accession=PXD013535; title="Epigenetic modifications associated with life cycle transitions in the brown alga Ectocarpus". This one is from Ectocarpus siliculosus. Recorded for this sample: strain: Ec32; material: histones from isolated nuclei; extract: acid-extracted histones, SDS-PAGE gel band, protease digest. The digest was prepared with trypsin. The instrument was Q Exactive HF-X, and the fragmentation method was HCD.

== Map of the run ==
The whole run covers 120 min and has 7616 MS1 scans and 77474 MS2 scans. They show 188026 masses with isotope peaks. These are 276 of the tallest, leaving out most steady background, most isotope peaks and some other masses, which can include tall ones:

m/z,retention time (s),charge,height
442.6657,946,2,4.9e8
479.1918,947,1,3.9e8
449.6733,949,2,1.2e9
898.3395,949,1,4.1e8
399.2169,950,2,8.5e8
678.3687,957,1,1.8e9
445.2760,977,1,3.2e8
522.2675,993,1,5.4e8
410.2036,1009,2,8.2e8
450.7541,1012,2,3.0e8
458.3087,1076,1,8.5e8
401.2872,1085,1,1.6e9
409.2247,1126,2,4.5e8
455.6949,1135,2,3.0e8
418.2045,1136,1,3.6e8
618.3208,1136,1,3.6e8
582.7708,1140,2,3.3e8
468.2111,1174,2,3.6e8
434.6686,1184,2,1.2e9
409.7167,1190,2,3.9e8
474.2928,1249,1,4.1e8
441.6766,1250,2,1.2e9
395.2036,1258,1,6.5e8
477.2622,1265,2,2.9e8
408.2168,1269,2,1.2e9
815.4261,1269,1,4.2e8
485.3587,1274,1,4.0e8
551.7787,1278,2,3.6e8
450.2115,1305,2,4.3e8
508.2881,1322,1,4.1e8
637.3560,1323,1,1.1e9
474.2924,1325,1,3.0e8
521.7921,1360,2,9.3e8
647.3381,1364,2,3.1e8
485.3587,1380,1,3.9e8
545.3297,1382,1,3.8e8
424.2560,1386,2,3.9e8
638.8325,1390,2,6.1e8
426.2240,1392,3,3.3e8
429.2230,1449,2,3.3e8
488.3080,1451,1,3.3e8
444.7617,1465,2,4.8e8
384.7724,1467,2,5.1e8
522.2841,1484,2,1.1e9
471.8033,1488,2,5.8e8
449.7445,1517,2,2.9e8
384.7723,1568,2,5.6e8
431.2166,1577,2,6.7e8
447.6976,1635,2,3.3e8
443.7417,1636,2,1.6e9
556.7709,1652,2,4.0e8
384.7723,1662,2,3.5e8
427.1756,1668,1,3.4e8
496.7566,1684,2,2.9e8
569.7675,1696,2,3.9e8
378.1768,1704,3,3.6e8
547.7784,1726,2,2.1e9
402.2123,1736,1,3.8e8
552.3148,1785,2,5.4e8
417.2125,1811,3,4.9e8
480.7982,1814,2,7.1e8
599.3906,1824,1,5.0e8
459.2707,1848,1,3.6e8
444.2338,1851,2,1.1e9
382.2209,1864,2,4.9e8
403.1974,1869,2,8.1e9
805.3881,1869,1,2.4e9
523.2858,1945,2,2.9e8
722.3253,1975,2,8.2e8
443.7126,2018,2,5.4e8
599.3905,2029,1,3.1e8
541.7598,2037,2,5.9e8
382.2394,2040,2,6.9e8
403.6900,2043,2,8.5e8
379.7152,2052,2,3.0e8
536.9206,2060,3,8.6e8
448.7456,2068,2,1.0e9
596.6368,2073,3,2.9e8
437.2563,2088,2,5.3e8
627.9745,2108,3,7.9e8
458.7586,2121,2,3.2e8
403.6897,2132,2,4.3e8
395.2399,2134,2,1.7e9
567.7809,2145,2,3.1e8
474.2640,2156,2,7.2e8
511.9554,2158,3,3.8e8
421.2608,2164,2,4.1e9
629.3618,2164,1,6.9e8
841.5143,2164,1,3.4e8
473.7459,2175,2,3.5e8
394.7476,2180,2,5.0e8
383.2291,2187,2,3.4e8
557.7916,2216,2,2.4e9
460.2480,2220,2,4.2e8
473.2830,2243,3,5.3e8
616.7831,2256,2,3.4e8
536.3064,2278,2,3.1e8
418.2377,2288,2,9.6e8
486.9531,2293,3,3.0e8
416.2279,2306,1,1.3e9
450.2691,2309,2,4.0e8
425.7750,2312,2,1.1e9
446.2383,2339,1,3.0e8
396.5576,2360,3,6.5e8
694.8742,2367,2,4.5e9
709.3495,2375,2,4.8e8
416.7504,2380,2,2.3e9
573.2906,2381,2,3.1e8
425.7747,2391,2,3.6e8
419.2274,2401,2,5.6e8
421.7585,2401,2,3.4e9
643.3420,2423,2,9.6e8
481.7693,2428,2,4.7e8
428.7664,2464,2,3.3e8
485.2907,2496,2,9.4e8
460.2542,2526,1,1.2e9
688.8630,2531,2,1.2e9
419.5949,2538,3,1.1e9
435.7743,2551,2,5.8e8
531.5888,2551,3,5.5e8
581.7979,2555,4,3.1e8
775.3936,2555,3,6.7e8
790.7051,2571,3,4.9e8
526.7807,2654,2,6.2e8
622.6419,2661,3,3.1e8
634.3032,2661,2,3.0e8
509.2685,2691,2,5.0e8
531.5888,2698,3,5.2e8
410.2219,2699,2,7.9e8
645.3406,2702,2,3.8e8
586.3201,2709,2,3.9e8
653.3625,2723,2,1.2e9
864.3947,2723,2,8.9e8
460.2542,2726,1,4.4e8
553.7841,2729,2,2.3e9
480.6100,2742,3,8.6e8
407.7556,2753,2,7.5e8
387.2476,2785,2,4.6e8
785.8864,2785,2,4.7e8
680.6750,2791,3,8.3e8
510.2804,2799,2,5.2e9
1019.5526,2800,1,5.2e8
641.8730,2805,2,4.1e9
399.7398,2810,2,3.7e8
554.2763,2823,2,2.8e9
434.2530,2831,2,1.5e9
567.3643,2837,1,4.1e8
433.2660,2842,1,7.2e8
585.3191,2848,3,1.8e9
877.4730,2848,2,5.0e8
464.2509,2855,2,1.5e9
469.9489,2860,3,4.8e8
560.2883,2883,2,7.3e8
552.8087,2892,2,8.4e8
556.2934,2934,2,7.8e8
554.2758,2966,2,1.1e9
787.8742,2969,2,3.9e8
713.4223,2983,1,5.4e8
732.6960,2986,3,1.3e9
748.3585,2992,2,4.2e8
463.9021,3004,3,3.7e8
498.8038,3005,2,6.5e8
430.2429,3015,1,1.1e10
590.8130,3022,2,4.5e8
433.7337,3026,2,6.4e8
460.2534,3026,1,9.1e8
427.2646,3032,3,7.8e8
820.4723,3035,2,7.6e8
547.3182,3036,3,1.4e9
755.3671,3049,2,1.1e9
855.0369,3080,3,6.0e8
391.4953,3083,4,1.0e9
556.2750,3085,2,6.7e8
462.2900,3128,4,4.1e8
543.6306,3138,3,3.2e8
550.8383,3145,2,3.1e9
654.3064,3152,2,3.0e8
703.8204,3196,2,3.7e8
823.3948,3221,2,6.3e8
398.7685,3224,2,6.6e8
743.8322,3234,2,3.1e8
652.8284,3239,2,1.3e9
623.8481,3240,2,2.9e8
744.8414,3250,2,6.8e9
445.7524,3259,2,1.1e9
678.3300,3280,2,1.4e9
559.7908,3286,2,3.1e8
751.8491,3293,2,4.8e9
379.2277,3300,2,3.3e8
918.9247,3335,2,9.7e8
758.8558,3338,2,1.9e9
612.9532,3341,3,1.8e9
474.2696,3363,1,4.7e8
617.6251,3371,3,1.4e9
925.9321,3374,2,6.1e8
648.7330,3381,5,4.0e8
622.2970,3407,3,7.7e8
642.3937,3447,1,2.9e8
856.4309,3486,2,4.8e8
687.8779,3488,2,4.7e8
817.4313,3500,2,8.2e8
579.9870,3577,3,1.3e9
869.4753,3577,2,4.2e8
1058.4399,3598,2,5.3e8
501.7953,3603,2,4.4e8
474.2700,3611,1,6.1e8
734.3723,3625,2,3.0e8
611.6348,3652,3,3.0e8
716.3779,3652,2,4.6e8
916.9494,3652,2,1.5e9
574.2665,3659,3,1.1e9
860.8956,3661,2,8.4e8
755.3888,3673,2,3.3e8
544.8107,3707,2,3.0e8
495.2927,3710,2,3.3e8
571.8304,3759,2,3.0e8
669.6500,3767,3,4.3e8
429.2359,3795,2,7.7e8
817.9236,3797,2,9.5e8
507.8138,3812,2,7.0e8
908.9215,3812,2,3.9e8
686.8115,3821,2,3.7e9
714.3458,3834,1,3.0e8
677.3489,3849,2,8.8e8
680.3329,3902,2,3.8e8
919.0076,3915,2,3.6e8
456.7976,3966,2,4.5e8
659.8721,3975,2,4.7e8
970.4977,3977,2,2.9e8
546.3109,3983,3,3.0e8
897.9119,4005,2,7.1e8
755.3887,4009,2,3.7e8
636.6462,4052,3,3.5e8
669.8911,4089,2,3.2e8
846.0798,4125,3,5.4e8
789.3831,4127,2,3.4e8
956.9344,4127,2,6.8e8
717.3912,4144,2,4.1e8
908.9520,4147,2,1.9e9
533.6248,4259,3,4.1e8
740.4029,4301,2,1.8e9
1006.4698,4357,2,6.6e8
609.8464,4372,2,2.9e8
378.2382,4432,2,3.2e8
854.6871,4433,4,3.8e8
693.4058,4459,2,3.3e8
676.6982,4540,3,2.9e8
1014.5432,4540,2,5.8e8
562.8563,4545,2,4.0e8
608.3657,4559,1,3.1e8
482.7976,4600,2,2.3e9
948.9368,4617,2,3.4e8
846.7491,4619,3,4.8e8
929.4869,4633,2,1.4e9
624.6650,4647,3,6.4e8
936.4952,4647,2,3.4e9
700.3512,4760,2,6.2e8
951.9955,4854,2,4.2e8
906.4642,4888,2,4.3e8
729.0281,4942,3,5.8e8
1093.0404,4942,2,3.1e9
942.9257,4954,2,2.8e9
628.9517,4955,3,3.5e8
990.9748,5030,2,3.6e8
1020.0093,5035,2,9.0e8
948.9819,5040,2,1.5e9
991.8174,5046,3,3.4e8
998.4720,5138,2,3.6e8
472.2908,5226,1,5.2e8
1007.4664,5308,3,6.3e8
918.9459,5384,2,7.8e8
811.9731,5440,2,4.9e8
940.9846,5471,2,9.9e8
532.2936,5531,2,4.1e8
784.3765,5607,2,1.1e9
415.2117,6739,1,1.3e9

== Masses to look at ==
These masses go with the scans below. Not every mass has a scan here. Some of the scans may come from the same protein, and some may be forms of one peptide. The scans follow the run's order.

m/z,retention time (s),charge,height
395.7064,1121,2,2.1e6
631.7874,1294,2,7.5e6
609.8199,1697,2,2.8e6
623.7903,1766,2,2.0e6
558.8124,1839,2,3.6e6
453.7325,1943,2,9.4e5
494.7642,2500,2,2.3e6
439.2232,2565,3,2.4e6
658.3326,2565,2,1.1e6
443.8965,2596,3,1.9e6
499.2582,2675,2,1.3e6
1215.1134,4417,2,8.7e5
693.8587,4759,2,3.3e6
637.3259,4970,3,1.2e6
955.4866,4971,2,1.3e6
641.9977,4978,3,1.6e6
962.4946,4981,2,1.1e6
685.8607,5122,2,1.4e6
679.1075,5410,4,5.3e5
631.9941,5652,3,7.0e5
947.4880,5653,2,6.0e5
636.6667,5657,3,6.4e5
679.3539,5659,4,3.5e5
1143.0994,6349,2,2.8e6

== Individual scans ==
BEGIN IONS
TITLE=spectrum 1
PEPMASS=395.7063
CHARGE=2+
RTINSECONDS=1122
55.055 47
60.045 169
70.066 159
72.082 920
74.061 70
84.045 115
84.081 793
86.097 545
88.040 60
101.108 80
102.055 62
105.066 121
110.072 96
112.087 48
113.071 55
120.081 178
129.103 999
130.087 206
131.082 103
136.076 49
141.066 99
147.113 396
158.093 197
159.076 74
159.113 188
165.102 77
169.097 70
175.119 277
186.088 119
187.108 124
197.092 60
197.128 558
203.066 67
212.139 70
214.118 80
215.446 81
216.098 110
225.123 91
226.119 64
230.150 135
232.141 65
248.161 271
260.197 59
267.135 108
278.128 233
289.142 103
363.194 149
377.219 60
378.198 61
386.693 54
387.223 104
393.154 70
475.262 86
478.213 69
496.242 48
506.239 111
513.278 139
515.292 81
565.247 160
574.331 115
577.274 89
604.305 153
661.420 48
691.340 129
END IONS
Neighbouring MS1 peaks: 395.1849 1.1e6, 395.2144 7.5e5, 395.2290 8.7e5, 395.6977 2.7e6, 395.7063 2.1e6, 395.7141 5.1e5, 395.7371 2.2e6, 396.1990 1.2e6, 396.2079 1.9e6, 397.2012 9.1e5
Peptide: VSGSVEGR
Chance of being right: 95%
Matched peaks: 60.045 = immonium S, 72.082 = immonium V, 84.045 = immonium E-H2O, 102.055 = immonium E, 112.087 = immonium R-NH3, 158.093 = y_1-NH3, 159.113 = a_2, 169.097 = b_2-H2O, 175.119 = y_1, 187.108 = b_2, 226.119 = b_3-H2O, 232.141 = y_2, 604.305 = y_6, 691.340 = y_7

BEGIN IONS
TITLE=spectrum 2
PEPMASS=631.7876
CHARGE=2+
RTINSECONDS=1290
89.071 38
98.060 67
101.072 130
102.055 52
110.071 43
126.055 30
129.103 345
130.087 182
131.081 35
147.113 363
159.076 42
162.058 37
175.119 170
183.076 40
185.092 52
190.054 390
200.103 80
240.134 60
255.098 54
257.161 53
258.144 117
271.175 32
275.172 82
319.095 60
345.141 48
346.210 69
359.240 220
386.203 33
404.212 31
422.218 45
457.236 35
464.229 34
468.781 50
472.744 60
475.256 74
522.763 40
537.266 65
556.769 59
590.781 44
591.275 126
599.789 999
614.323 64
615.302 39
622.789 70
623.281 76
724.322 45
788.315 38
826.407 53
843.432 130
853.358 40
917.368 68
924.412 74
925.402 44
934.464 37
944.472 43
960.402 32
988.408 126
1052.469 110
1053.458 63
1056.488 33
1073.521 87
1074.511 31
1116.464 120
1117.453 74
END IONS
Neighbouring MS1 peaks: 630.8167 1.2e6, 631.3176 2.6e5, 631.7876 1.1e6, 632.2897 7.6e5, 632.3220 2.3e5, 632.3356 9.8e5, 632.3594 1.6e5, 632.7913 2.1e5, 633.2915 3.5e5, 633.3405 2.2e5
Peptide: [+42.0106]-M[+15.9949]ETPRDEAQK
Chance of being right: 99%
Matched peaks: 101.072 = immonium Q, 102.055 = immonium E, 129.103 = y_1-H2O, 130.087 = y_1-NH3, 147.113 = y_1, 162.058 = a_1, 190.054 = b_1, 200.103 = int(AQ), 255.098 = b_2-CH4SO, 257.161 = y_2-H2O, 258.144 = y_2-NH3, 275.172 = y_2, 319.095 = b_2, 346.210 = y_3, 422.218 = y_7^2, 457.236 = y_4-H2O, 464.229 = y_8-NH3^2, 472.744 = y_8^2, 475.256 = y_4, 537.266 = y_9^2, 599.789 = precursor-CH4SO^2, 622.789 = precursor-H2O^2, 623.281 = precursor-NH3^2, 826.407 = y_7-NH3, 843.432 = y_7, 917.368 = b_7, 924.412 = b_8-CH4SO, 944.472 = y_8, 988.408 = b_8, 1052.469 = b_9-CH4SO, 1056.488 = y_9-NH3, 1073.521 = y_9, 1116.464 = b_9

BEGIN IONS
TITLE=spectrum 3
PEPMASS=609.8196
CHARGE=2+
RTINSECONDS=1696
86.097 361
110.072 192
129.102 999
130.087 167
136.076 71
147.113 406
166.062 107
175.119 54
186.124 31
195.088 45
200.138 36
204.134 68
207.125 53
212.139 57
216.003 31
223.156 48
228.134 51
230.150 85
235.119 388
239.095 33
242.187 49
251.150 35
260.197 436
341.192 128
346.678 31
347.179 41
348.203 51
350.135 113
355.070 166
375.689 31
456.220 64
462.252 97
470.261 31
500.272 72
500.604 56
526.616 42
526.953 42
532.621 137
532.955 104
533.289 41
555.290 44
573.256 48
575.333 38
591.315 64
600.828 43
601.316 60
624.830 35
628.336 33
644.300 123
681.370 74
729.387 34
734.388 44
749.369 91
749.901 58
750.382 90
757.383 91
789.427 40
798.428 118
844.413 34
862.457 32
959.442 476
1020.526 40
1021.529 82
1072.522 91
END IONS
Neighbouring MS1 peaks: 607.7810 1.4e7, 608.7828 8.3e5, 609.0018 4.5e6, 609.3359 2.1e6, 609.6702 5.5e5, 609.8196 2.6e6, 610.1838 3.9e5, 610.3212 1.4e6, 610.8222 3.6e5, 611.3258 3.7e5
Peptide: RAESEAISDLK
Chance of being right: 99%
Matched peaks: 86.097 = immonium L/I, 129.102 = y_1-H2O, 130.087 = y_1-NH3, 147.113 = y_1, 242.187 = y_2-H2O, 260.197 = y_2, 462.252 = y_4, 573.256 = b_5, 575.333 = y_5, 644.300 = b_6, 729.387 = a_7, 757.383 = b_7, 844.413 = b_8, 862.457 = y_8, 959.442 = b_9, 1072.522 = b_10
Probably co-isolated: TKPHINIGTIGHVDHGK/3 at m/z 608.67, with 204.134 = y_2, 230.150 = b_2, 341.192 = y_3, 456.220 = y_4, 555.290 = y_5, 749.369 = y_7, 1020.526 = y_10

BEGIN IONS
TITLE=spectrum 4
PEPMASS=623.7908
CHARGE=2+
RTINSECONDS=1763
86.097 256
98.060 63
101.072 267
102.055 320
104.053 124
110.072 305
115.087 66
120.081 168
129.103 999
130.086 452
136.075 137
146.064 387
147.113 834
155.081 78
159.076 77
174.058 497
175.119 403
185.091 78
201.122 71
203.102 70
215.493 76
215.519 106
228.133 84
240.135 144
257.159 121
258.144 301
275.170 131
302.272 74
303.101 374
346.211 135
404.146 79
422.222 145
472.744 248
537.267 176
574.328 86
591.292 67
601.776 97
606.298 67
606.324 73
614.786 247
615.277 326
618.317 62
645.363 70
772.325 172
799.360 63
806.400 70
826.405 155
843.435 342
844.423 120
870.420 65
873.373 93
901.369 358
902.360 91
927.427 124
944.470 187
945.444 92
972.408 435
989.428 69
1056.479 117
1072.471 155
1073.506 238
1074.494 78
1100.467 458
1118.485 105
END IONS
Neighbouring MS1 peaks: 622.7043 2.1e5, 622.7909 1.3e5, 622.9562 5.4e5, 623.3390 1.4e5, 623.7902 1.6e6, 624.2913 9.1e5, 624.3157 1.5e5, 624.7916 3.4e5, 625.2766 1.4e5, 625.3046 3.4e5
Relative to scan 2, the neutral mass is about 15.99 Da lighter. The peaks in common include that scan's y_2, y_3, y_7, y_7^2, y_8, y_8^2, y_9 and y_9^2. Moved by the same mass: scan 2's b_1 to 174.058, b_2 to 303.101, b_7 to 901.369, b_8 to 972.408, b_9 to 1100.467.
Peptide: [+42.0106]-METPRDEAQK
Chance of being right: 99%
Matched peaks: 101.072 = immonium Q, 102.055 = immonium E, 104.053 = immonium M, 129.103 = y_1-H2O, 130.086 = y_1-NH3, 146.064 = a_1, 147.113 = y_1, 174.058 = b_1, 257.159 = y_2-H2O, 258.144 = y_2-NH3, 275.170 = y_2, 303.101 = b_2, 346.211 = y_3, 404.146 = b_3, 422.222 = y_7^2, 472.744 = y_8^2, 537.267 = y_9^2, 614.786 = precursor-H2O^2, 615.277 = precursor-NH3^2, 772.325 = b_6, 826.405 = y_7-NH3, 843.435 = y_7, 873.373 = a_7, 901.369 = b_7, 944.470 = y_8, 972.408 = b_8, 1056.479 = y_9-NH3, 1072.471 = a_9, 1073.506 = y_9, 1100.467 = b_9

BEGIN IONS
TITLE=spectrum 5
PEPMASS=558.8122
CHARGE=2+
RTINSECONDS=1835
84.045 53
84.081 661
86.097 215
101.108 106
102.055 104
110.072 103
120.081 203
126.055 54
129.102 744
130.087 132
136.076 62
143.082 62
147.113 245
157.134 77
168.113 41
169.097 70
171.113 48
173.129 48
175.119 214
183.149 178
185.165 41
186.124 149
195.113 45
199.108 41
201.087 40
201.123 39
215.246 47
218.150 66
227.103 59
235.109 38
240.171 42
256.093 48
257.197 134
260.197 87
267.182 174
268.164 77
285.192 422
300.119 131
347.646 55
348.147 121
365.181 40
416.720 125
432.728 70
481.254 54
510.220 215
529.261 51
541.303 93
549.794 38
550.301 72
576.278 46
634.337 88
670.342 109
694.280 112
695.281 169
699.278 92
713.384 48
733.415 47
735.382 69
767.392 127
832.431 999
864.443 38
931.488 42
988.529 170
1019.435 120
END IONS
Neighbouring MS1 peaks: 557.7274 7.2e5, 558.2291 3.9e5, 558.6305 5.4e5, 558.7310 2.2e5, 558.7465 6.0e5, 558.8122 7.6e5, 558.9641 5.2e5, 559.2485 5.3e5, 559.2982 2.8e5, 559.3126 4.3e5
Peptide: KGVPTTAWTR
Chance of being right: 99%
Matched peaks: 84.081 = immonium K-NH3, 101.108 = a_1, 168.113 = b_2-H2O, 169.097 = b_2-NH3, 175.119 = y_1, 186.124 = b_2, 257.197 = a_3, 267.182 = b_3-H2O, 268.164 = b_3-NH3, 285.192 = b_3, 416.720 = y_7^2, 550.301 = precursor-NH3^2, 634.337 = y_5, 735.382 = y_6, 832.431 = y_7, 988.529 = y_9

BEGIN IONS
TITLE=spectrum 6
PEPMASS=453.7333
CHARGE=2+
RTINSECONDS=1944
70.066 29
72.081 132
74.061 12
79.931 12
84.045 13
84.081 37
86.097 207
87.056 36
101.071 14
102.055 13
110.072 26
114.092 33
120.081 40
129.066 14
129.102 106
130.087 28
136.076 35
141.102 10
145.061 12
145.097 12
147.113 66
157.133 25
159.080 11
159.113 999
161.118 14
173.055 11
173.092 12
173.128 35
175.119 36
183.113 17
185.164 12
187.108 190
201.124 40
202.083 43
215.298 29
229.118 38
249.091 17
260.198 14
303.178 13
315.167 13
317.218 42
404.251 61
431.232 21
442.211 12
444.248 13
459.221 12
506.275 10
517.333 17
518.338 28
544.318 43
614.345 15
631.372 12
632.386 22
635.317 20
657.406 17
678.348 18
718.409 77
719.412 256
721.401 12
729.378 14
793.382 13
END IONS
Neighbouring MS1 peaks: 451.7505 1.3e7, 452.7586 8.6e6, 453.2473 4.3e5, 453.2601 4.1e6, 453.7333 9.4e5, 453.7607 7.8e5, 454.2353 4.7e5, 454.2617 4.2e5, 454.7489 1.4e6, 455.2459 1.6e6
Peptide: LDALM[+15.9949]EAK
Chance of being right: 90%
Matched peaks: 84.045 = immonium E-H2O, 84.081 = immonium K-NH3, 86.097 = immonium L/I, 102.055 = immonium E, 129.102 = y_1-H2O, 130.087 = y_1-NH3, 147.113 = y_1, 201.124 = a_2, 229.118 = b_2, 678.348 = y_6, 729.378 = y_7-CH4SO, 793.382 = y_7
Probably co-isolated: SVSNISGLK/2 at m/z 452.76, with 187.108 = b_2, 260.198 = y_2, 317.218 = y_3, 404.251 = y_4, 517.333 = y_5, 718.409 = y_7

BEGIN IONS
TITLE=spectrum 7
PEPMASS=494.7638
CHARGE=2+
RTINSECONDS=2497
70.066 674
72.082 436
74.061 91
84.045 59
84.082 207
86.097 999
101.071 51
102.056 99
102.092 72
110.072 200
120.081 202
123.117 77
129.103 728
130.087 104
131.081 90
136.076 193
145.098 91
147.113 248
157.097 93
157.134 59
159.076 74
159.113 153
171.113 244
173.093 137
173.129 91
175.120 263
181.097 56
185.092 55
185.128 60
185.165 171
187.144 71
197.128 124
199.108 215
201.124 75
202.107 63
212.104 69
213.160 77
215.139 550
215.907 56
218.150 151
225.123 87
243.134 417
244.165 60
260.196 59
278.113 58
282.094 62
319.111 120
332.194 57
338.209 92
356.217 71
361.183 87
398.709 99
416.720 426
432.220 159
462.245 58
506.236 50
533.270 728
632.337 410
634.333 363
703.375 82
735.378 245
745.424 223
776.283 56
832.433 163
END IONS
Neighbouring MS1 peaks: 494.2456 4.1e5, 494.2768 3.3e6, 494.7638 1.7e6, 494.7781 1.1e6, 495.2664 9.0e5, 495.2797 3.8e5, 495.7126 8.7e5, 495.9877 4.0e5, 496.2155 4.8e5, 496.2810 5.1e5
Against scan 5, this peptide measures about 128.10 Da lighter. The peaks in common include that scan's y_1, y_5, y_6, y_7 and y_7^2. Shifted by that mass: scan 5's b_3 to 157.097 (b_2 here).
Peptide: GVPTTAWTR
Chance of being right: 99%
Matched peaks: 70.066 = immonium P, 72.082 = immonium V, 74.061 = immonium T, 129.103 = a_2, 157.097 = b_2, 175.120 = y_1, 416.720 = y_7^2, 462.245 = y_3, 634.333 = y_5, 735.378 = y_6, 832.433 = y_7

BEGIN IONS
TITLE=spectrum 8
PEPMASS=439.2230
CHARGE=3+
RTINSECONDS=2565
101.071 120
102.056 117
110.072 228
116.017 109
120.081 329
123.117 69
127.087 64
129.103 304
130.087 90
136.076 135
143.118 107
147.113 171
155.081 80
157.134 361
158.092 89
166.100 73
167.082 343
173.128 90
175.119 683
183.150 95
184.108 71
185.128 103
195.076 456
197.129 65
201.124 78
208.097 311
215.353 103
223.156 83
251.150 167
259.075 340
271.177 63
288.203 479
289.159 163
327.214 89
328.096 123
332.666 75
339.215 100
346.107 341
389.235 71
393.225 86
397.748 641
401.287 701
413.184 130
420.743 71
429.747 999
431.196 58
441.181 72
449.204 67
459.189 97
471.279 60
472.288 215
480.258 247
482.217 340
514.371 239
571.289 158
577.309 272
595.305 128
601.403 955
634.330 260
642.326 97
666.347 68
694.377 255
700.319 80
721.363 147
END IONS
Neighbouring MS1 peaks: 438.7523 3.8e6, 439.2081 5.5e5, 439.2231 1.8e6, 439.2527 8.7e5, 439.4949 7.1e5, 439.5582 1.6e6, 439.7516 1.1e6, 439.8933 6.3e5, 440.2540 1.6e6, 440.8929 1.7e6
Peptide: HLAC[+57.0215]LSGPSFAR
Chance of being right: 99%
Matched peaks: 110.072 = immonium H, 120.081 = immonium F, 158.092 = y_1-NH3, 175.119 = y_1, 223.156 = a_2, 251.150 = b_2, 289.159 = y_5^2, 332.666 = b_6-H2O^2, 393.225 = y_3, 480.258 = y_4, 482.217 = b_4, 577.309 = y_5, 595.305 = b_5, 634.330 = y_6, 721.363 = y_7

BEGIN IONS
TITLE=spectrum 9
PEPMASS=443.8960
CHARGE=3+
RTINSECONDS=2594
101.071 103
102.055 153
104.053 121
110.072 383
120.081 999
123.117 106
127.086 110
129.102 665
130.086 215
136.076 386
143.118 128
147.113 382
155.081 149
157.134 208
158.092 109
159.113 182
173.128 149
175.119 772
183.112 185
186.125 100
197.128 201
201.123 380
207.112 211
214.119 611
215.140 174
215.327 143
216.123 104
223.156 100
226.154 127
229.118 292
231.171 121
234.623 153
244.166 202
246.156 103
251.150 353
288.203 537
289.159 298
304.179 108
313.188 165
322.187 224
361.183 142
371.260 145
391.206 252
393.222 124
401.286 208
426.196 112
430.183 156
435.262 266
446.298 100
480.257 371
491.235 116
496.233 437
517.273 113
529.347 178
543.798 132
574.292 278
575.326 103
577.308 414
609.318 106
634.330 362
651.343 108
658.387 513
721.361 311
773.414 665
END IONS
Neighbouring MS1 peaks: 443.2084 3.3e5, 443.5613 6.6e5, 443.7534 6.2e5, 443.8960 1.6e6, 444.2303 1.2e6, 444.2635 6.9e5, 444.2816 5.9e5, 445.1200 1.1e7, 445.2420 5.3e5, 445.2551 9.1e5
Relative to scan 8, this peptide measures about 14.02 Da heavier. Shared peaks include scan 8's b_2, y_1, y_3, y_4, y_5, y_5^2, y_6 and y_7. Moved by the same mass: that scan's b_4 to 496.233, b_5 to 609.318.
Peptide: HLAC[+71.0371]LSGPSFAR
Chance of being right: 75%
Matched peaks: 110.072 = immonium H, 120.081 = immonium F, 158.092 = y_1-NH3, 175.119 = y_1, 223.156 = a_2, 246.156 = y_2, 251.150 = b_2, 289.159 = y_5^2, 304.179 = b_3-H2O, 322.187 = b_3, 361.183 = y_7^2, 393.222 = y_3, 480.257 = y_4, 496.233 = b_4, 577.308 = y_5, 609.318 = b_5, 634.330 = y_6, 721.361 = y_7

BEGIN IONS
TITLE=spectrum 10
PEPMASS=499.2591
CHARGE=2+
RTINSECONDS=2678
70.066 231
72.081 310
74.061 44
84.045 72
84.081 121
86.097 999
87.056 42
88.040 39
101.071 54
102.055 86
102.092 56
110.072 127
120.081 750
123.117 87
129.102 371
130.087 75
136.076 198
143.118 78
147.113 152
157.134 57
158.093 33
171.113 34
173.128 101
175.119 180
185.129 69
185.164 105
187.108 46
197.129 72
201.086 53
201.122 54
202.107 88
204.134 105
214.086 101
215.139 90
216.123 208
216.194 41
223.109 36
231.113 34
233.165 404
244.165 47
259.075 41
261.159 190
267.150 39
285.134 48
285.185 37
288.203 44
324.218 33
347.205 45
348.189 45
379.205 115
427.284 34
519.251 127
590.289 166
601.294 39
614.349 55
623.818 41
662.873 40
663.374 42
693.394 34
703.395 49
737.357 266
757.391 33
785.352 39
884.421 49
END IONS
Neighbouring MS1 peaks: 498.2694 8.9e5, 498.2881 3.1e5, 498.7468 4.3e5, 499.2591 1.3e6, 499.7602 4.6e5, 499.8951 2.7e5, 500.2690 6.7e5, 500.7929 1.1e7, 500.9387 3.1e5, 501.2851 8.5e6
Peptide: LFFAGNGSGK
Chance of being right: 99%
Matched peaks: 84.081 = immonium K-NH3, 86.097 = immonium L/I, 87.056 = immonium N, 120.081 = immonium F, 129.102 = y_1-H2O, 130.087 = y_1-NH3, 147.113 = y_1, 187.108 = y_2-NH3, 204.134 = y_2, 223.109 = y_5-NH3^2, 233.165 = a_2, 261.159 = b_2, 348.189 = y_4, 519.251 = y_6, 590.289 = y_7, 737.357 = y_8, 884.421 = y_9

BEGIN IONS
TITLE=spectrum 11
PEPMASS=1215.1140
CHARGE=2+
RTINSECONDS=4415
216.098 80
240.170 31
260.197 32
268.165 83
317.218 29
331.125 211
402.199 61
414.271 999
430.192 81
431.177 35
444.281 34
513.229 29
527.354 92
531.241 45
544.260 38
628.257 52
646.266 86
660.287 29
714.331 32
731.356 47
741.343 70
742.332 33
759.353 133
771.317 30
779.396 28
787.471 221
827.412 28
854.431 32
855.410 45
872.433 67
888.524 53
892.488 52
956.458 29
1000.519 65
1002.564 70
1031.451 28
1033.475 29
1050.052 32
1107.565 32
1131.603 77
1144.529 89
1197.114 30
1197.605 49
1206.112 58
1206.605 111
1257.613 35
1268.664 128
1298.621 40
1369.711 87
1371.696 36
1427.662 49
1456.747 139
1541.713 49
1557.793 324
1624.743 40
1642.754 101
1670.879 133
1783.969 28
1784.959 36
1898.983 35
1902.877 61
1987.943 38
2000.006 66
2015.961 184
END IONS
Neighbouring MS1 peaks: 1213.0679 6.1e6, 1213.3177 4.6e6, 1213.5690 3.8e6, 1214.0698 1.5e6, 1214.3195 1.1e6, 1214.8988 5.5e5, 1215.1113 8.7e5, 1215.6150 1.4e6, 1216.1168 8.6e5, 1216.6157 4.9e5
Peptide: SQDVTDLITSTHENTPYLPGIK
Chance of being right: 99%
Matched peaks: 216.098 = b_2, 260.197 = y_2, 268.165 = int(LPG), 317.218 = y_3, 331.125 = b_3, 402.199 = a_4, 414.271 = y_4, 430.192 = b_4, 431.177 = int(DVTD), 513.229 = b_5-H2O, 527.354 = y_5, 531.241 = b_5, 628.257 = b_6-H2O, 646.266 = b_6, 714.331 = b_13^2, 731.356 = a_7, 741.343 = b_7-H2O, 742.332 = b_7-NH3, 759.353 = b_7, 779.396 = y_14^2, 787.471 = y_7, 854.431 = b_8-H2O, 855.410 = b_8-NH3, 872.433 = b_8, 888.524 = y_8, 892.488 = y_16^2, 956.458 = b_9-NH3, 1000.519 = y_18^2, 1002.564 = y_9, 1050.052 = y_19^2, 1107.565 = y_20^2, 1131.603 = y_10, 1144.529 = b_11-NH3, 1206.112 = precursor-H2O^2, 1206.605 = precursor-NH3^2, 1268.664 = y_11, 1298.621 = b_12, 1369.711 = y_12, 1427.662 = b_13, 1456.747 = y_13, 1541.713 = b_14, 1557.793 = y_14, 1624.743 = b_15-H2O, 1642.754 = b_15, 1670.879 = y_15, 1783.969 = y_16, 1784.959 = y_16 13C, 1898.983 = y_17, 1902.877 = b_17, 2015.961 = b_18

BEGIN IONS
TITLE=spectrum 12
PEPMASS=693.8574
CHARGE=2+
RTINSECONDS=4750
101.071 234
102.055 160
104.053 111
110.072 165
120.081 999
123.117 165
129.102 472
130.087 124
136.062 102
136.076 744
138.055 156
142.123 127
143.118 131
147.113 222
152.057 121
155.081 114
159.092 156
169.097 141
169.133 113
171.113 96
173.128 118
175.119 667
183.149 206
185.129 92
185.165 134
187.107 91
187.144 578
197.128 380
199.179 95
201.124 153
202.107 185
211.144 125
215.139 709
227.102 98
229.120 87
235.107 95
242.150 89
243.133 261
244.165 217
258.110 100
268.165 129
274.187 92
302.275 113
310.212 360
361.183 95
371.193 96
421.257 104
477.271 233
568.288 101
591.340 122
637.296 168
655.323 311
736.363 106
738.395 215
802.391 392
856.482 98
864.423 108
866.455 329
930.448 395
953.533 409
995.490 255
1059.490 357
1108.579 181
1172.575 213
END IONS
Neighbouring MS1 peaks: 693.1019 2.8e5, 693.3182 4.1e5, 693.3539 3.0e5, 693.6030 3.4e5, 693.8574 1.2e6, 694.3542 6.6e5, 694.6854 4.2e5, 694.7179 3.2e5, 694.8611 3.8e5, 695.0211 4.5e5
Peptide: LTLEQFSM[+15.9949]FVR
Chance of being right: 99%
Matched peaks: 101.071 = immonium Q, 102.055 = immonium E, 104.053 = immonium M, 120.081 = immonium F, 175.119 = y_1, 187.144 = a_2, 197.128 = b_2-H2O, 215.139 = b_2, 235.107 = int(FS), 243.133 = int(LE), 258.110 = int(EQ), 274.187 = y_2, 310.212 = b_3-H2O, 371.193 = int(LEQ), 421.257 = y_3, 568.288 = y_4, 655.323 = y_5, 738.395 = y_6-CH4SO, 802.391 = y_6, 866.455 = y_7-CH4SO, 930.448 = y_7, 995.490 = y_8-CH4SO, 1059.490 = y_8, 1108.579 = y_9-CH4SO, 1172.575 = y_9

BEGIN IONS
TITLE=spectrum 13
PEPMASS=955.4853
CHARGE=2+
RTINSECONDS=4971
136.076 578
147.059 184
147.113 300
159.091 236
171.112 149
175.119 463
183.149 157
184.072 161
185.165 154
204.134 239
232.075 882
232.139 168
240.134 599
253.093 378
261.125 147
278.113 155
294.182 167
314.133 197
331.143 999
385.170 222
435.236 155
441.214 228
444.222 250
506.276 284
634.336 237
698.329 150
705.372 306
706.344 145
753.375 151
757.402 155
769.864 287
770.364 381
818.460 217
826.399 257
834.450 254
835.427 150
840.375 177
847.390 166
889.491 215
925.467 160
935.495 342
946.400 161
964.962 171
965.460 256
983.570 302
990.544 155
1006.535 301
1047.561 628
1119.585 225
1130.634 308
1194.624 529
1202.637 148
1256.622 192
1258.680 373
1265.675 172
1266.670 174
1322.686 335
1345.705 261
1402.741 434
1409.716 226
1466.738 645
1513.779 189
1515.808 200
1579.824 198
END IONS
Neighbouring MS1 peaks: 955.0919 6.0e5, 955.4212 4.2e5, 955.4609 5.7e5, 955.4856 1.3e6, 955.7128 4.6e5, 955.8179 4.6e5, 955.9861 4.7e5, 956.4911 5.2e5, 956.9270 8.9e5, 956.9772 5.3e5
Peptide: AC[+57.0215]VLGSGAFGTALAQLM[+15.9949]AR
Chance of being right: 99%
Matched peaks: 175.119 = y_1, 232.075 = b_2, 331.143 = b_3, 444.222 = b_4, 506.276 = y_4, 634.336 = y_5, 698.329 = b_8-H2O, 705.372 = y_6, 818.460 = y_7, 889.491 = y_8, 990.544 = y_9, 1047.561 = y_10, 1130.634 = y_11-CH4SO, 1194.624 = y_11, 1265.675 = y_12, 1266.670 = y_12 13C, 1322.686 = y_13, 1402.741 = y_15-CH4SO, 1409.716 = y_14, 1466.738 = y_15, 1579.824 = y_16

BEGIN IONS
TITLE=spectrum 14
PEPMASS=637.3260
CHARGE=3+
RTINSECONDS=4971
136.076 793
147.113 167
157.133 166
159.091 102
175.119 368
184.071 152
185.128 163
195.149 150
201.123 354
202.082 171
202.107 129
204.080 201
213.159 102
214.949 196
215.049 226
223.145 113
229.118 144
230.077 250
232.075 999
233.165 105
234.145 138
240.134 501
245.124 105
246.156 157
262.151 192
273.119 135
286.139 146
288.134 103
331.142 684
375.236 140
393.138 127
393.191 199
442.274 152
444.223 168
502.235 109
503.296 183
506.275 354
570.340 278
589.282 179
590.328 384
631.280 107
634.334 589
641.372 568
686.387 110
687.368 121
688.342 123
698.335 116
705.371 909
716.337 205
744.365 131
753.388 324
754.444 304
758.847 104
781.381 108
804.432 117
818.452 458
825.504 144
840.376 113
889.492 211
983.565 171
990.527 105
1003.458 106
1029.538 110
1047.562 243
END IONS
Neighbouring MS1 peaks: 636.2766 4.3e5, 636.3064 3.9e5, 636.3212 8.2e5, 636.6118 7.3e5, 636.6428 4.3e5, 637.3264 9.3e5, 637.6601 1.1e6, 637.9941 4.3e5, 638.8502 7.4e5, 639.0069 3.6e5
The same neutral mass as scan 13, in a different charge state and at about the same time. Shared peaks include that scan's b_4, y_1, y_4, y_5, y_6, y_7, y_8 and y_10.
Peptide: AC[+57.0215]VLGSGAFGTALAQLM[+15.9949]AR
Chance of being right: 99%
Matched peaks: 157.133 = int(AL-CO), 175.119 = y_1, 184.071 = int(GSG-H2O), 185.128 = int(AL), 202.082 = int(GSG), 204.080 = a_2, 213.159 = int(VL), 232.075 = b_2, 246.156 = y_2, 273.119 = int(GSGA), 331.142 = b_3, 393.191 = y_3, 442.274 = y_4-CH4SO, 444.223 = b_4, 506.275 = y_4, 634.334 = y_5, 641.372 = y_6-CH4SO, 688.342 = y_6-NH3, 705.371 = y_6, 716.337 = b_8, 818.452 = y_7, 889.492 = y_8, 983.565 = y_10-CH4SO, 1003.458 = b_11-H2O, 1047.562 = y_10

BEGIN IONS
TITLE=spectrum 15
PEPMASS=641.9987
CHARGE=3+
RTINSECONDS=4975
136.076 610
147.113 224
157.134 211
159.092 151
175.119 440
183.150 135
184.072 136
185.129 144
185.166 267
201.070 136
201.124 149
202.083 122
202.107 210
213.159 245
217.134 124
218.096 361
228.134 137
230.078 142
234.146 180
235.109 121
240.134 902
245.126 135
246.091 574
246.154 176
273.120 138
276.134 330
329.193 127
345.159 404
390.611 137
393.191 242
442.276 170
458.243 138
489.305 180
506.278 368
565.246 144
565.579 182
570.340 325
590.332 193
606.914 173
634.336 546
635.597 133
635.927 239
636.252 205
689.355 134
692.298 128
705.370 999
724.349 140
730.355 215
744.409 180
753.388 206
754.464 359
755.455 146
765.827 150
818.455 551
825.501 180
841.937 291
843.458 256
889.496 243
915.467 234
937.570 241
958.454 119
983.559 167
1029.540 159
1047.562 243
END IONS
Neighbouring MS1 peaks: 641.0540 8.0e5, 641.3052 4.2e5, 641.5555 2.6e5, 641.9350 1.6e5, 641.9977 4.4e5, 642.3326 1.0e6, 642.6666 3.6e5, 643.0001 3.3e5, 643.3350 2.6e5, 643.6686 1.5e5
Relative to scan 14, this peptide measures about 14.02 Da heavier. Recurring here: scan 14's y_2, y_3, y_4, y_5, y_6, y_7, y_8 and y_10. Shifted by that mass: that scan's b_2 to 246.091, b_3 to 345.159, b_4 to 458.243, b_8 to 730.355.
Peptide: AC[+71.0371]VLGSGAFGTALAQLM[+15.9949]AR
Chance of being right: 75%
Matched peaks: 175.119 = y_1, 184.072 = int(GSG-H2O), 202.083 = int(GSG), 218.096 = a_2, 245.126 = y_4-NH3^2, 246.091 = b_2, 246.154 = y_2, 273.120 = int(GSGA), 276.134 = int(GAF), 329.193 = y_3-CH4SO, 345.159 = b_3, 393.191 = y_3, 442.276 = y_4-CH4SO, 458.243 = b_4, 506.278 = y_4, 570.340 = y_5-CH4SO, 634.336 = y_5, 705.370 = y_6, 730.355 = b_8, 818.455 = y_7, 889.496 = y_8, 983.559 = y_10-CH4SO, 1047.562 = y_10

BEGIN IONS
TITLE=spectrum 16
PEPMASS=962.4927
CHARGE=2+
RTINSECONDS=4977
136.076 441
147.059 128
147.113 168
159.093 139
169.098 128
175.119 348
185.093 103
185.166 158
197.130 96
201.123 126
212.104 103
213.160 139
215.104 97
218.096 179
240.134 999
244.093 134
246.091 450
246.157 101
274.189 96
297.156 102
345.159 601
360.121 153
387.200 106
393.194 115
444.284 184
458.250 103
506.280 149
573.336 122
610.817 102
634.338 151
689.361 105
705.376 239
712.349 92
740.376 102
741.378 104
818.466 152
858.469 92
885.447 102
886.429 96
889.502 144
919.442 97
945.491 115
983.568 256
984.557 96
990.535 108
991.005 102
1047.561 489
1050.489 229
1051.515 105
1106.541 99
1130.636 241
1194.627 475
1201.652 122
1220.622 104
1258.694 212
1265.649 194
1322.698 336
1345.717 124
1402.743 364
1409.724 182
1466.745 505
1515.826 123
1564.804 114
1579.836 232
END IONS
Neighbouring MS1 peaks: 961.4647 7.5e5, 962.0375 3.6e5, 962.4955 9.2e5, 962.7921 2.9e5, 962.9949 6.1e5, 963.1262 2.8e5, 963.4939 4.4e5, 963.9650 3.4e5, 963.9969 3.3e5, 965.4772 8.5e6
Relative to scan 14, the neutral mass is about 14.01 Da heavier. The peaks in common include that scan's y_2, y_3, y_4, y_5, y_6, y_7, y_8 and y_10. Moved by the same mass: that scan's b_2 to 246.091, b_3 to 345.159.
Peptide: AC[+71.0371]VLGSGAFGTALAQLM[+15.9949]AR
Chance of being right: 75%
Matched peaks: 175.119 = y_1, 185.166 = int(VL-CO), 213.160 = int(VL), 218.096 = a_2, 246.091 = b_2, 246.157 = y_2, 345.159 = b_3, 393.194 = y_3, 458.250 = b_4, 506.280 = y_4, 634.338 = y_5, 705.376 = y_6, 712.349 = b_8-H2O, 818.466 = y_7, 889.502 = y_8, 983.568 = y_10-CH4SO, 990.535 = y_9, 1047.561 = y_10, 1106.541 = b_12, 1130.636 = y_11-CH4SO, 1194.627 = y_11, 1258.694 = y_13-CH4SO, 1265.649 = y_12, 1322.698 = y_13, 1402.743 = y_15-CH4SO, 1409.724 = y_14, 1466.745 = y_15, 1515.826 = y_16-CH4SO, 1579.836 = y_16

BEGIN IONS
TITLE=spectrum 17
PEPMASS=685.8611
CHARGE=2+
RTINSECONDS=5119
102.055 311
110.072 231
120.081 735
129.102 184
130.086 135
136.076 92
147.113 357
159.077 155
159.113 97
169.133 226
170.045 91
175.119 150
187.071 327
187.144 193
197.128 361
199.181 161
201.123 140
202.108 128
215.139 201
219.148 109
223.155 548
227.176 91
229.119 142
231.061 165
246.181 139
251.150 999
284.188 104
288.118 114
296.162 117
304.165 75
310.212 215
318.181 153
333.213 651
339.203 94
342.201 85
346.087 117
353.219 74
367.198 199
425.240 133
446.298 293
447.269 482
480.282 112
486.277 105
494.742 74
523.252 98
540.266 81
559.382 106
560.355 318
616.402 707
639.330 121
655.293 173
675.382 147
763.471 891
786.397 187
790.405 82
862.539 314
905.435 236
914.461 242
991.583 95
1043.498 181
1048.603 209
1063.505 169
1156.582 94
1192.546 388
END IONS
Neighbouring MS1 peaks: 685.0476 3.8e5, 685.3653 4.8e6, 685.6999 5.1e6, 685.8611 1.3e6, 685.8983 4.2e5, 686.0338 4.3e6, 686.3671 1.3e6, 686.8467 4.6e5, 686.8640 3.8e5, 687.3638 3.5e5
Compared with scan 12, the neutral mass is about 15.99 Da lighter. Shared peaks include that scan's b_2 and y_1. Moved by the same mass: that scan's y_5 to 639.330, y_6 to 786.397, y_7 to 914.461, y_8 to 1043.498, y_9 to 1156.582.
Peptide: LTLEQFSMFVR
Chance of being right: 99%
Matched peaks: 102.055 = immonium E, 120.081 = immonium F, 175.119 = y_1, 187.144 = a_2, 197.128 = b_2-H2O, 215.139 = b_2, 310.212 = b_3-H2O, 639.330 = y_5, 786.397 = y_6, 914.461 = y_7, 1043.498 = y_8, 1156.582 = y_9
Probably co-isolated: HLPVIDDDTGEVFGLISVK/3 at m/z 685.37, with 147.113 = y_1, 246.181 = y_2, 251.150 = b_2, 333.213 = y_3, 446.298 = y_4, 447.269 = b_4, 559.382 = y_5, 560.355 = b_5, 616.402 = y_6, 675.382 = b_6, 763.471 = y_7, 790.405 = b_7, 862.539 = y_8, 905.435 = b_8, 991.583 = y_9, 1048.603 = y_10, 1063.505 = b_10, 1192.546 = b_11

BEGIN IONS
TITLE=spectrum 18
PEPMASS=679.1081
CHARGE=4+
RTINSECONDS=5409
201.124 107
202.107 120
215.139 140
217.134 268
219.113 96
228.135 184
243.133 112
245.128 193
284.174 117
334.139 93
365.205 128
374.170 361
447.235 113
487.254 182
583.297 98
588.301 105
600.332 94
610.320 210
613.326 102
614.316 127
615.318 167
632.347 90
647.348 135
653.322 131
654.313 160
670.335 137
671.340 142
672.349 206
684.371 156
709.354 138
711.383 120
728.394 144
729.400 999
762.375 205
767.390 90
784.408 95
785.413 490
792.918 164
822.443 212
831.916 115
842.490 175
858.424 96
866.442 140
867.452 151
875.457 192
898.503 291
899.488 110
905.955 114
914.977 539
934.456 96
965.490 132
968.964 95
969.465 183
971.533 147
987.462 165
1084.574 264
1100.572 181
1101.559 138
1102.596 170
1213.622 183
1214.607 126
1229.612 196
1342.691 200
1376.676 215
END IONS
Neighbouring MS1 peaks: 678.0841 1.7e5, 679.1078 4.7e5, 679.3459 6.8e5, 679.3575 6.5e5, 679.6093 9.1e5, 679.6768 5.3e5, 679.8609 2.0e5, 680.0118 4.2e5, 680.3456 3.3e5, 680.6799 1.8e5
Peptide: GIENGSLLTPFEILEEELPGKYHK
Chance of being right: 99%
Matched peaks: 201.124 = int(SL), 215.139 = int(LT), 217.134 = int(PF-CO), 243.133 = int(IE), 245.128 = int(PF), 284.174 = y_2, 365.205 = y_6^2, 374.170 = int(PFE), 447.235 = y_3, 487.254 = int(PFEI), 583.297 = int(PGKYH), 610.320 = y_15^3, 615.318 = y_10^2, 632.347 = y_5, 653.322 = b_7-H2O, 654.313 = b_7-NH3, 671.340 = b_7, 728.394 = y_12^2, 729.400 = y_6, 767.390 = b_8-NH3, 784.408 = b_8, 792.918 = y_13^2, 842.490 = y_7, 866.442 = y_14^2, 867.452 = b_9-H2O, 905.955 = y_15-H2O^2, 914.977 = y_15^2, 965.490 = y_16^2, 971.533 = y_8, 1100.572 = y_9, 1229.612 = y_10, 1342.691 = y_11
Probably co-isolated: VGAFADVYEWLTASHLEK/3 at m/z 679.34, with 228.135 = b_3, 613.326 = y_5, 684.371 = y_6, 785.413 = y_7, 898.503 = y_8, 1084.574 = y_9, 1213.622 = y_10, 1376.676 = y_11

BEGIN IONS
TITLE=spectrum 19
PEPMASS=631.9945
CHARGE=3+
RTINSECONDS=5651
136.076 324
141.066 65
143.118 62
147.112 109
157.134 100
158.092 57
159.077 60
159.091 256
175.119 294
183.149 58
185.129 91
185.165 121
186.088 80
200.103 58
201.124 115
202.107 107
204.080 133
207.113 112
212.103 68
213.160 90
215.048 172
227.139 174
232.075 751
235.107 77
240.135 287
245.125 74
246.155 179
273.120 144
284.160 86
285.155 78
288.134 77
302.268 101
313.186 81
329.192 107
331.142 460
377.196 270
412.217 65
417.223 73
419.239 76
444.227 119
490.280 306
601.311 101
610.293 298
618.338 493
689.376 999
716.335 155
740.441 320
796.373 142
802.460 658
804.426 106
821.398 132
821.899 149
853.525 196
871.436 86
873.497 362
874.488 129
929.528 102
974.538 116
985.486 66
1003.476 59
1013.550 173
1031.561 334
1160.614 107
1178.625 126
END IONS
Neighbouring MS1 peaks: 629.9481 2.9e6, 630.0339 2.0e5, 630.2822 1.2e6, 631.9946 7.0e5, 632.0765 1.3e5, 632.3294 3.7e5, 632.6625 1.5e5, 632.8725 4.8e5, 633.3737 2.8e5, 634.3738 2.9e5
Relative to scan 13, this peptide measures about 15.99 Da lighter. The peaks in common include that scan's b_2, b_3, b_4 and y_1. Moved by the same mass: that scan's y_4 to 490.280, y_5 to 618.338, y_6 to 689.376, y_7 to 802.460, y_8 to 873.497.
Peptide: AC[+57.0215]VLGSGAFGTALAQLMAR
Chance of being right: 99%
Matched peaks: 141.066 = int(GT-H2O), 157.134 = int(AL-CO), 158.092 = y_1-NH3, 159.077 = int(GT), 175.119 = y_1, 185.129 = int(AL), 185.165 = int(VL-CO), 200.103 = int(AQ), 204.080 = a_2, 213.160 = int(VL), 232.075 = b_2, 246.155 = y_2, 273.120 = int(GSGA), 313.186 = int(LAQ), 331.142 = b_3, 377.196 = y_3, 444.227 = b_4, 490.280 = y_4, 601.311 = y_5-NH3, 618.338 = y_5, 689.376 = y_6, 716.335 = b_8, 802.460 = y_7, 873.497 = y_8, 974.538 = y_9, 1013.550 = y_10-H2O, 1031.561 = y_10, 1160.614 = y_11-H2O, 1178.625 = y_11

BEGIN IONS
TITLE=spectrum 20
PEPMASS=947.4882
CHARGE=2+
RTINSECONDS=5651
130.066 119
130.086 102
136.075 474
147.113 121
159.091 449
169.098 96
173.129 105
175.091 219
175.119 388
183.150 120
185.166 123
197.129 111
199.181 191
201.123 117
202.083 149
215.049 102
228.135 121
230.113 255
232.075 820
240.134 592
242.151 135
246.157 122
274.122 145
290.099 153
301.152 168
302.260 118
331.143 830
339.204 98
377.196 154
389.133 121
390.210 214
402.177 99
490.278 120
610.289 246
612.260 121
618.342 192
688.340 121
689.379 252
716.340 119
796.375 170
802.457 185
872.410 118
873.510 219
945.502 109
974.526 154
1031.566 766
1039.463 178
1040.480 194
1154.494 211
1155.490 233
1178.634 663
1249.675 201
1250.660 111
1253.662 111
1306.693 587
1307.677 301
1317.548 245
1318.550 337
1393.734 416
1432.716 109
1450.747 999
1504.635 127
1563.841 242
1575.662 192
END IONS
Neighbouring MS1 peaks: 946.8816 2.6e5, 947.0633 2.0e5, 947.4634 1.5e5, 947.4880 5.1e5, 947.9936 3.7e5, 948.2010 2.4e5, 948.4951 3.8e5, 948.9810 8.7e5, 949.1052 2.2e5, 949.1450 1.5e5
Same neutral mass as scan 19, in a different charge state and at about the same time. The peaks in common include scan 19's y_3, y_4, y_5, y_6, y_7, y_8, y_10 and y_11.
Peptide: AC[+57.0215]VLGSGAFGTALAQLMAR
Chance of being right: 99%
Matched peaks: 175.119 = y_1, 202.083 = int(GSG), 230.113 = int(GTA), 232.075 = b_2, 242.151 = int(QL), 246.157 = y_2, 331.143 = b_3, 377.196 = y_3, 490.278 = y_4, 618.342 = y_5, 688.340 = a_8, 689.379 = y_6, 716.340 = b_8, 802.457 = y_7, 873.510 = y_8, 1031.566 = y_10, 1178.634 = y_11, 1249.675 = y_12, 1306.693 = y_13, 1393.734 = y_14, 1450.747 = y_15, 1563.841 = y_16

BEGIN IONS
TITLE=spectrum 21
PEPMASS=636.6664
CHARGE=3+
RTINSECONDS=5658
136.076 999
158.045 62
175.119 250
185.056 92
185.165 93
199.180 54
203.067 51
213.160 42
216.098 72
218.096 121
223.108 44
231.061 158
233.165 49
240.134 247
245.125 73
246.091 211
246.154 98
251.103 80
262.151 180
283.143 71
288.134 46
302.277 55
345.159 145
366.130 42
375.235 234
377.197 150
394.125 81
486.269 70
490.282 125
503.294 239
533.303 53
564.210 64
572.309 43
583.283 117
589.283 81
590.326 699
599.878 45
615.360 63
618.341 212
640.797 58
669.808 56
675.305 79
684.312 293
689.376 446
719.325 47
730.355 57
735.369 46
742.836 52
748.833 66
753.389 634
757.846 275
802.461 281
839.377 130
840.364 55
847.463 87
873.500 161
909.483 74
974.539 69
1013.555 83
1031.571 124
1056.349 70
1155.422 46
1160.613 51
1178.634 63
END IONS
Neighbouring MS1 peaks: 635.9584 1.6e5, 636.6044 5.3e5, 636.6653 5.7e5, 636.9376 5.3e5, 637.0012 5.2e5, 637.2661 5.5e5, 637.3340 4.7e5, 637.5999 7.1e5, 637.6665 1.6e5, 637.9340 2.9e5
Compared with scan 20, the neutral mass is about 14.02 Da heavier. Shared peaks include that scan's y_3, y_4, y_5, y_6, y_7, y_8, y_10 and y_11. Moved by the same mass: that scan's b_2 to 246.091, b_3 to 345.159, b_8 to 730.355.
Peptide: AC[+71.0371]VLGSGAFGTALAQLMAR
Chance of being right: 75%
Matched peaks: 175.119 = y_1, 216.098 = int(SGA), 218.096 = a_2, 246.091 = b_2, 246.154 = y_2, 345.159 = b_3, 377.197 = y_3, 490.282 = y_4, 618.341 = y_5, 689.376 = y_6, 730.355 = b_8, 802.461 = y_7, 873.500 = y_8, 974.539 = y_9, 1013.555 = y_10-H2O, 1031.571 = y_10, 1178.634 = y_11

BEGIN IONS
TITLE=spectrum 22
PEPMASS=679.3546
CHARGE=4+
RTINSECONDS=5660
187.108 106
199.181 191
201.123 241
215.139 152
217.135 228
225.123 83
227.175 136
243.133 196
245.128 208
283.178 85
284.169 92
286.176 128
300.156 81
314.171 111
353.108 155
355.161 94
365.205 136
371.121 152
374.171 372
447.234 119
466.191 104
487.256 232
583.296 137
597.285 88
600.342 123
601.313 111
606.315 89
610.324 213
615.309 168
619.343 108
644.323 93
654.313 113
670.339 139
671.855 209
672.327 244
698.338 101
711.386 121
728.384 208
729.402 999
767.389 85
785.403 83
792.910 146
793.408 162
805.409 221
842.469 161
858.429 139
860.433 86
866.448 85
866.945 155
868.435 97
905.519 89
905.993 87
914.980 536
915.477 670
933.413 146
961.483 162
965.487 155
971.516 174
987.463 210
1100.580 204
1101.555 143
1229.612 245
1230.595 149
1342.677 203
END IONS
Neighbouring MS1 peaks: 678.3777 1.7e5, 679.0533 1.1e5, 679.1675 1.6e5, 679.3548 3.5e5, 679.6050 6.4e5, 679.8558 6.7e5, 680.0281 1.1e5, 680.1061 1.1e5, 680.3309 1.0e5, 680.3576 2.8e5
Compared with scan 18, the neutral mass is about 0.99 Da heavier. Recurring here: scan 18's y_10^2, y_11, y_12^2, y_13^2, y_14^2, y_15^2, y_15^3 and y_16^2. Shifted by that mass: that scan's b_7 to 672.327, b_8 to 785.403.
Peptide: GIEN[+0.9840]GSLLTPFEILEEELPGKYHK
Chance of being right: 90%
Matched peaks: 199.181 = int(LL-CO), 201.123 = int(SL), 215.139 = int(LT), 217.135 = int(PF-CO), 225.123 = int(IE-H2O), 227.175 = int(LL), 243.133 = int(IE), 245.128 = int(PF), 283.178 = int(PGK), 284.169 = y_2, 300.156 = b_3, 365.205 = y_6^2, 374.171 = int(PFE), 447.234 = y_3, 487.256 = int(PFEI), 583.296 = int(PGKYH), 600.342 = int(PFEIL), 606.315 = y_10-H2O^2, 610.324 = y_15^3, 615.309 = y_10^2, 644.323 = a_7, 654.313 = b_7-H2O, 671.855 = y_11^2, 672.327 = b_7, 728.384 = y_12^2, 729.402 = y_6, 767.389 = b_8-H2O, 785.403 = b_8, 792.910 = y_13^2, 793.408 = y_13^2 13C, 866.448 = y_14^2, 866.945 = y_14^2 13C, 868.435 = b_9-H2O, 914.980 = y_15^2, 915.477 = y_15^2 13C, 965.487 = y_16^2, 971.516 = y_8, 1100.580 = y_9, 1229.612 = y_10, 1342.677 = y_11

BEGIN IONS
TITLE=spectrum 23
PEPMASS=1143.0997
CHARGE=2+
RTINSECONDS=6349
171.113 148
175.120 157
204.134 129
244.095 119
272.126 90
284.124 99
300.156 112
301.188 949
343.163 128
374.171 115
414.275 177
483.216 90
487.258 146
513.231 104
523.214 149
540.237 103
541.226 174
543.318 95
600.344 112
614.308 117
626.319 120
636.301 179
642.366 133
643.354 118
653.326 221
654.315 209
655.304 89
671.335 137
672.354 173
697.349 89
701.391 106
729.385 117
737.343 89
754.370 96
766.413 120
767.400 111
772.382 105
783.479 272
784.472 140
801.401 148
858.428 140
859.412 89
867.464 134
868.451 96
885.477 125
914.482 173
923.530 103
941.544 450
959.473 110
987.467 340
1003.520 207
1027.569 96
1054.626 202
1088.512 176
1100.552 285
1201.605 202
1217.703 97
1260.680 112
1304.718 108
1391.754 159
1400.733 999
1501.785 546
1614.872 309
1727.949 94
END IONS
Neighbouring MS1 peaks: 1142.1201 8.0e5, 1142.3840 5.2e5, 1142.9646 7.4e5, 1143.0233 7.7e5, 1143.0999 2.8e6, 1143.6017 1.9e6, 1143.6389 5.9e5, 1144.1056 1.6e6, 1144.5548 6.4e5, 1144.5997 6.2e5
Against scan 18, this peptide measures about 428.22 Da lighter. The peaks in common include that scan's b_7. Shifted by that mass: that scan's y_5 to 204.134 (y_2 here), y_6 to 301.188 (y_3 here), y_7 to 414.275 (y_4 here), y_8 to 543.318 (y_5 here), y_9 to 672.354 (y_6 here).
Peptide: GIENGSLLTPFEILEEELPGK
Chance of being right: 99%
Matched peaks: 171.113 = b_2, 204.134 = y_2, 244.095 = int(EN), 300.156 = b_3, 301.188 = y_3, 374.171 = int(PFE), 414.275 = y_4, 487.258 = int(PFEI), 540.237 = b_6-H2O, 541.226 = b_6-NH3, 543.318 = y_5, 600.344 = int(PFEIL), 653.326 = b_7-H2O, 654.315 = b_7-NH3, 671.335 = b_7, 672.354 = y_6, 729.385 = int(PFEILE), 766.413 = b_8-H2O, 767.400 = b_8-NH3, 801.401 = y_7, 867.464 = b_9-H2O, 868.451 = b_9-NH3, 885.477 = b_9, 914.482 = y_8, 1027.569 = y_9, 1400.733 = y_12, 1501.785 = y_13, 1614.872 = y_14, 1727.949 = y_15

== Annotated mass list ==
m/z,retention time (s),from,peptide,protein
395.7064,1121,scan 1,VSGSVEGR,EF-hand domain-containing protein (D7FPD3)
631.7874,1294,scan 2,[+42.0106]-M[+15.9949]ETPRDEAQK,GPD
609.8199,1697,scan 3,RAESEAISDLK,EF-hand domain-containing protein (D7FPD3)
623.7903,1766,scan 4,[+42.0106]-METPRDEAQK,GPD
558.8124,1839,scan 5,KGVPTTAWTR,GPD
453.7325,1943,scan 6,LDALM[+15.9949]EAK,EF-hand domain-containing protein (D7FPD3)
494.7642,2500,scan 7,GVPTTAWTR,GPD
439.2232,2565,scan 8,HLAC[+57.0215]LSGPSFAR,GPD
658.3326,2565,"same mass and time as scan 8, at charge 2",HLAC[+57.0215]LSGPSFAR,GPD
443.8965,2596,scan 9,HLAC[+71.0371]LSGPSFAR (uncertain),"GPD, if the peptide is right"
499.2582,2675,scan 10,LFFAGNGSGK,EF-hand domain-containing protein (D7FPD3)
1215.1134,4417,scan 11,SQDVTDLITSTHENTPYLPGIK,GPD
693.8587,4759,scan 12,LTLEQFSM[+15.9949]FVR,EF-hand domain-containing protein (D7FPD3)
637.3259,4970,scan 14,AC[+57.0215]VLGSGAFGTALAQLM[+15.9949]AR,GPD
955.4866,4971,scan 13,AC[+57.0215]VLGSGAFGTALAQLM[+15.9949]AR,GPD
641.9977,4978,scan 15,AC[+71.0371]VLGSGAFGTALAQLM[+15.9949]AR (uncertain),"GPD, if the peptide is right"
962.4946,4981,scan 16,AC[+71.0371]VLGSGAFGTALAQLM[+15.9949]AR (uncertain),"GPD, if the peptide is right"
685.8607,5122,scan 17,LTLEQFSMFVR,EF-hand domain-containing protein (D7FPD3)
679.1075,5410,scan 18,GIENGSLLTPFEILEEELPGKYHK,GPD
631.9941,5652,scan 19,AC[+57.0215]VLGSGAFGTALAQLMAR,GPD
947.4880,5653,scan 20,AC[+57.0215]VLGSGAFGTALAQLMAR,GPD
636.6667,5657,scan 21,AC[+71.0371]VLGSGAFGTALAQLMAR (uncertain),"GPD, if the peptide is right"
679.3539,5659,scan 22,GIEN[+0.9840]GSLLTPFEILEEELPGKYHK,GPD
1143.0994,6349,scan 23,GIENGSLLTPFEILEEELPGK,GPD

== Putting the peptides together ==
- Scans 1, 3, 6, 10, 12 and 17: 5 peptides of EF-hand domain-containing protein (Esi_0188_0058, D7FPD3). These scans cover residues 3-10, 101-121, 169-179 and 206-213 of its 361 residues.
- Scans 2, 4, 5, 7, 8, 11, 13, 14, 18, 19, 20, 22 and 23: 8 peptides of Glycerol-3-phosphate dehydrogenase [NAD(+)] (GPD, D7FY39). These scans cover residues 1-61 and 114-149 of its 358 residues. Scans 9, 15, 16 and 21 may belong here too.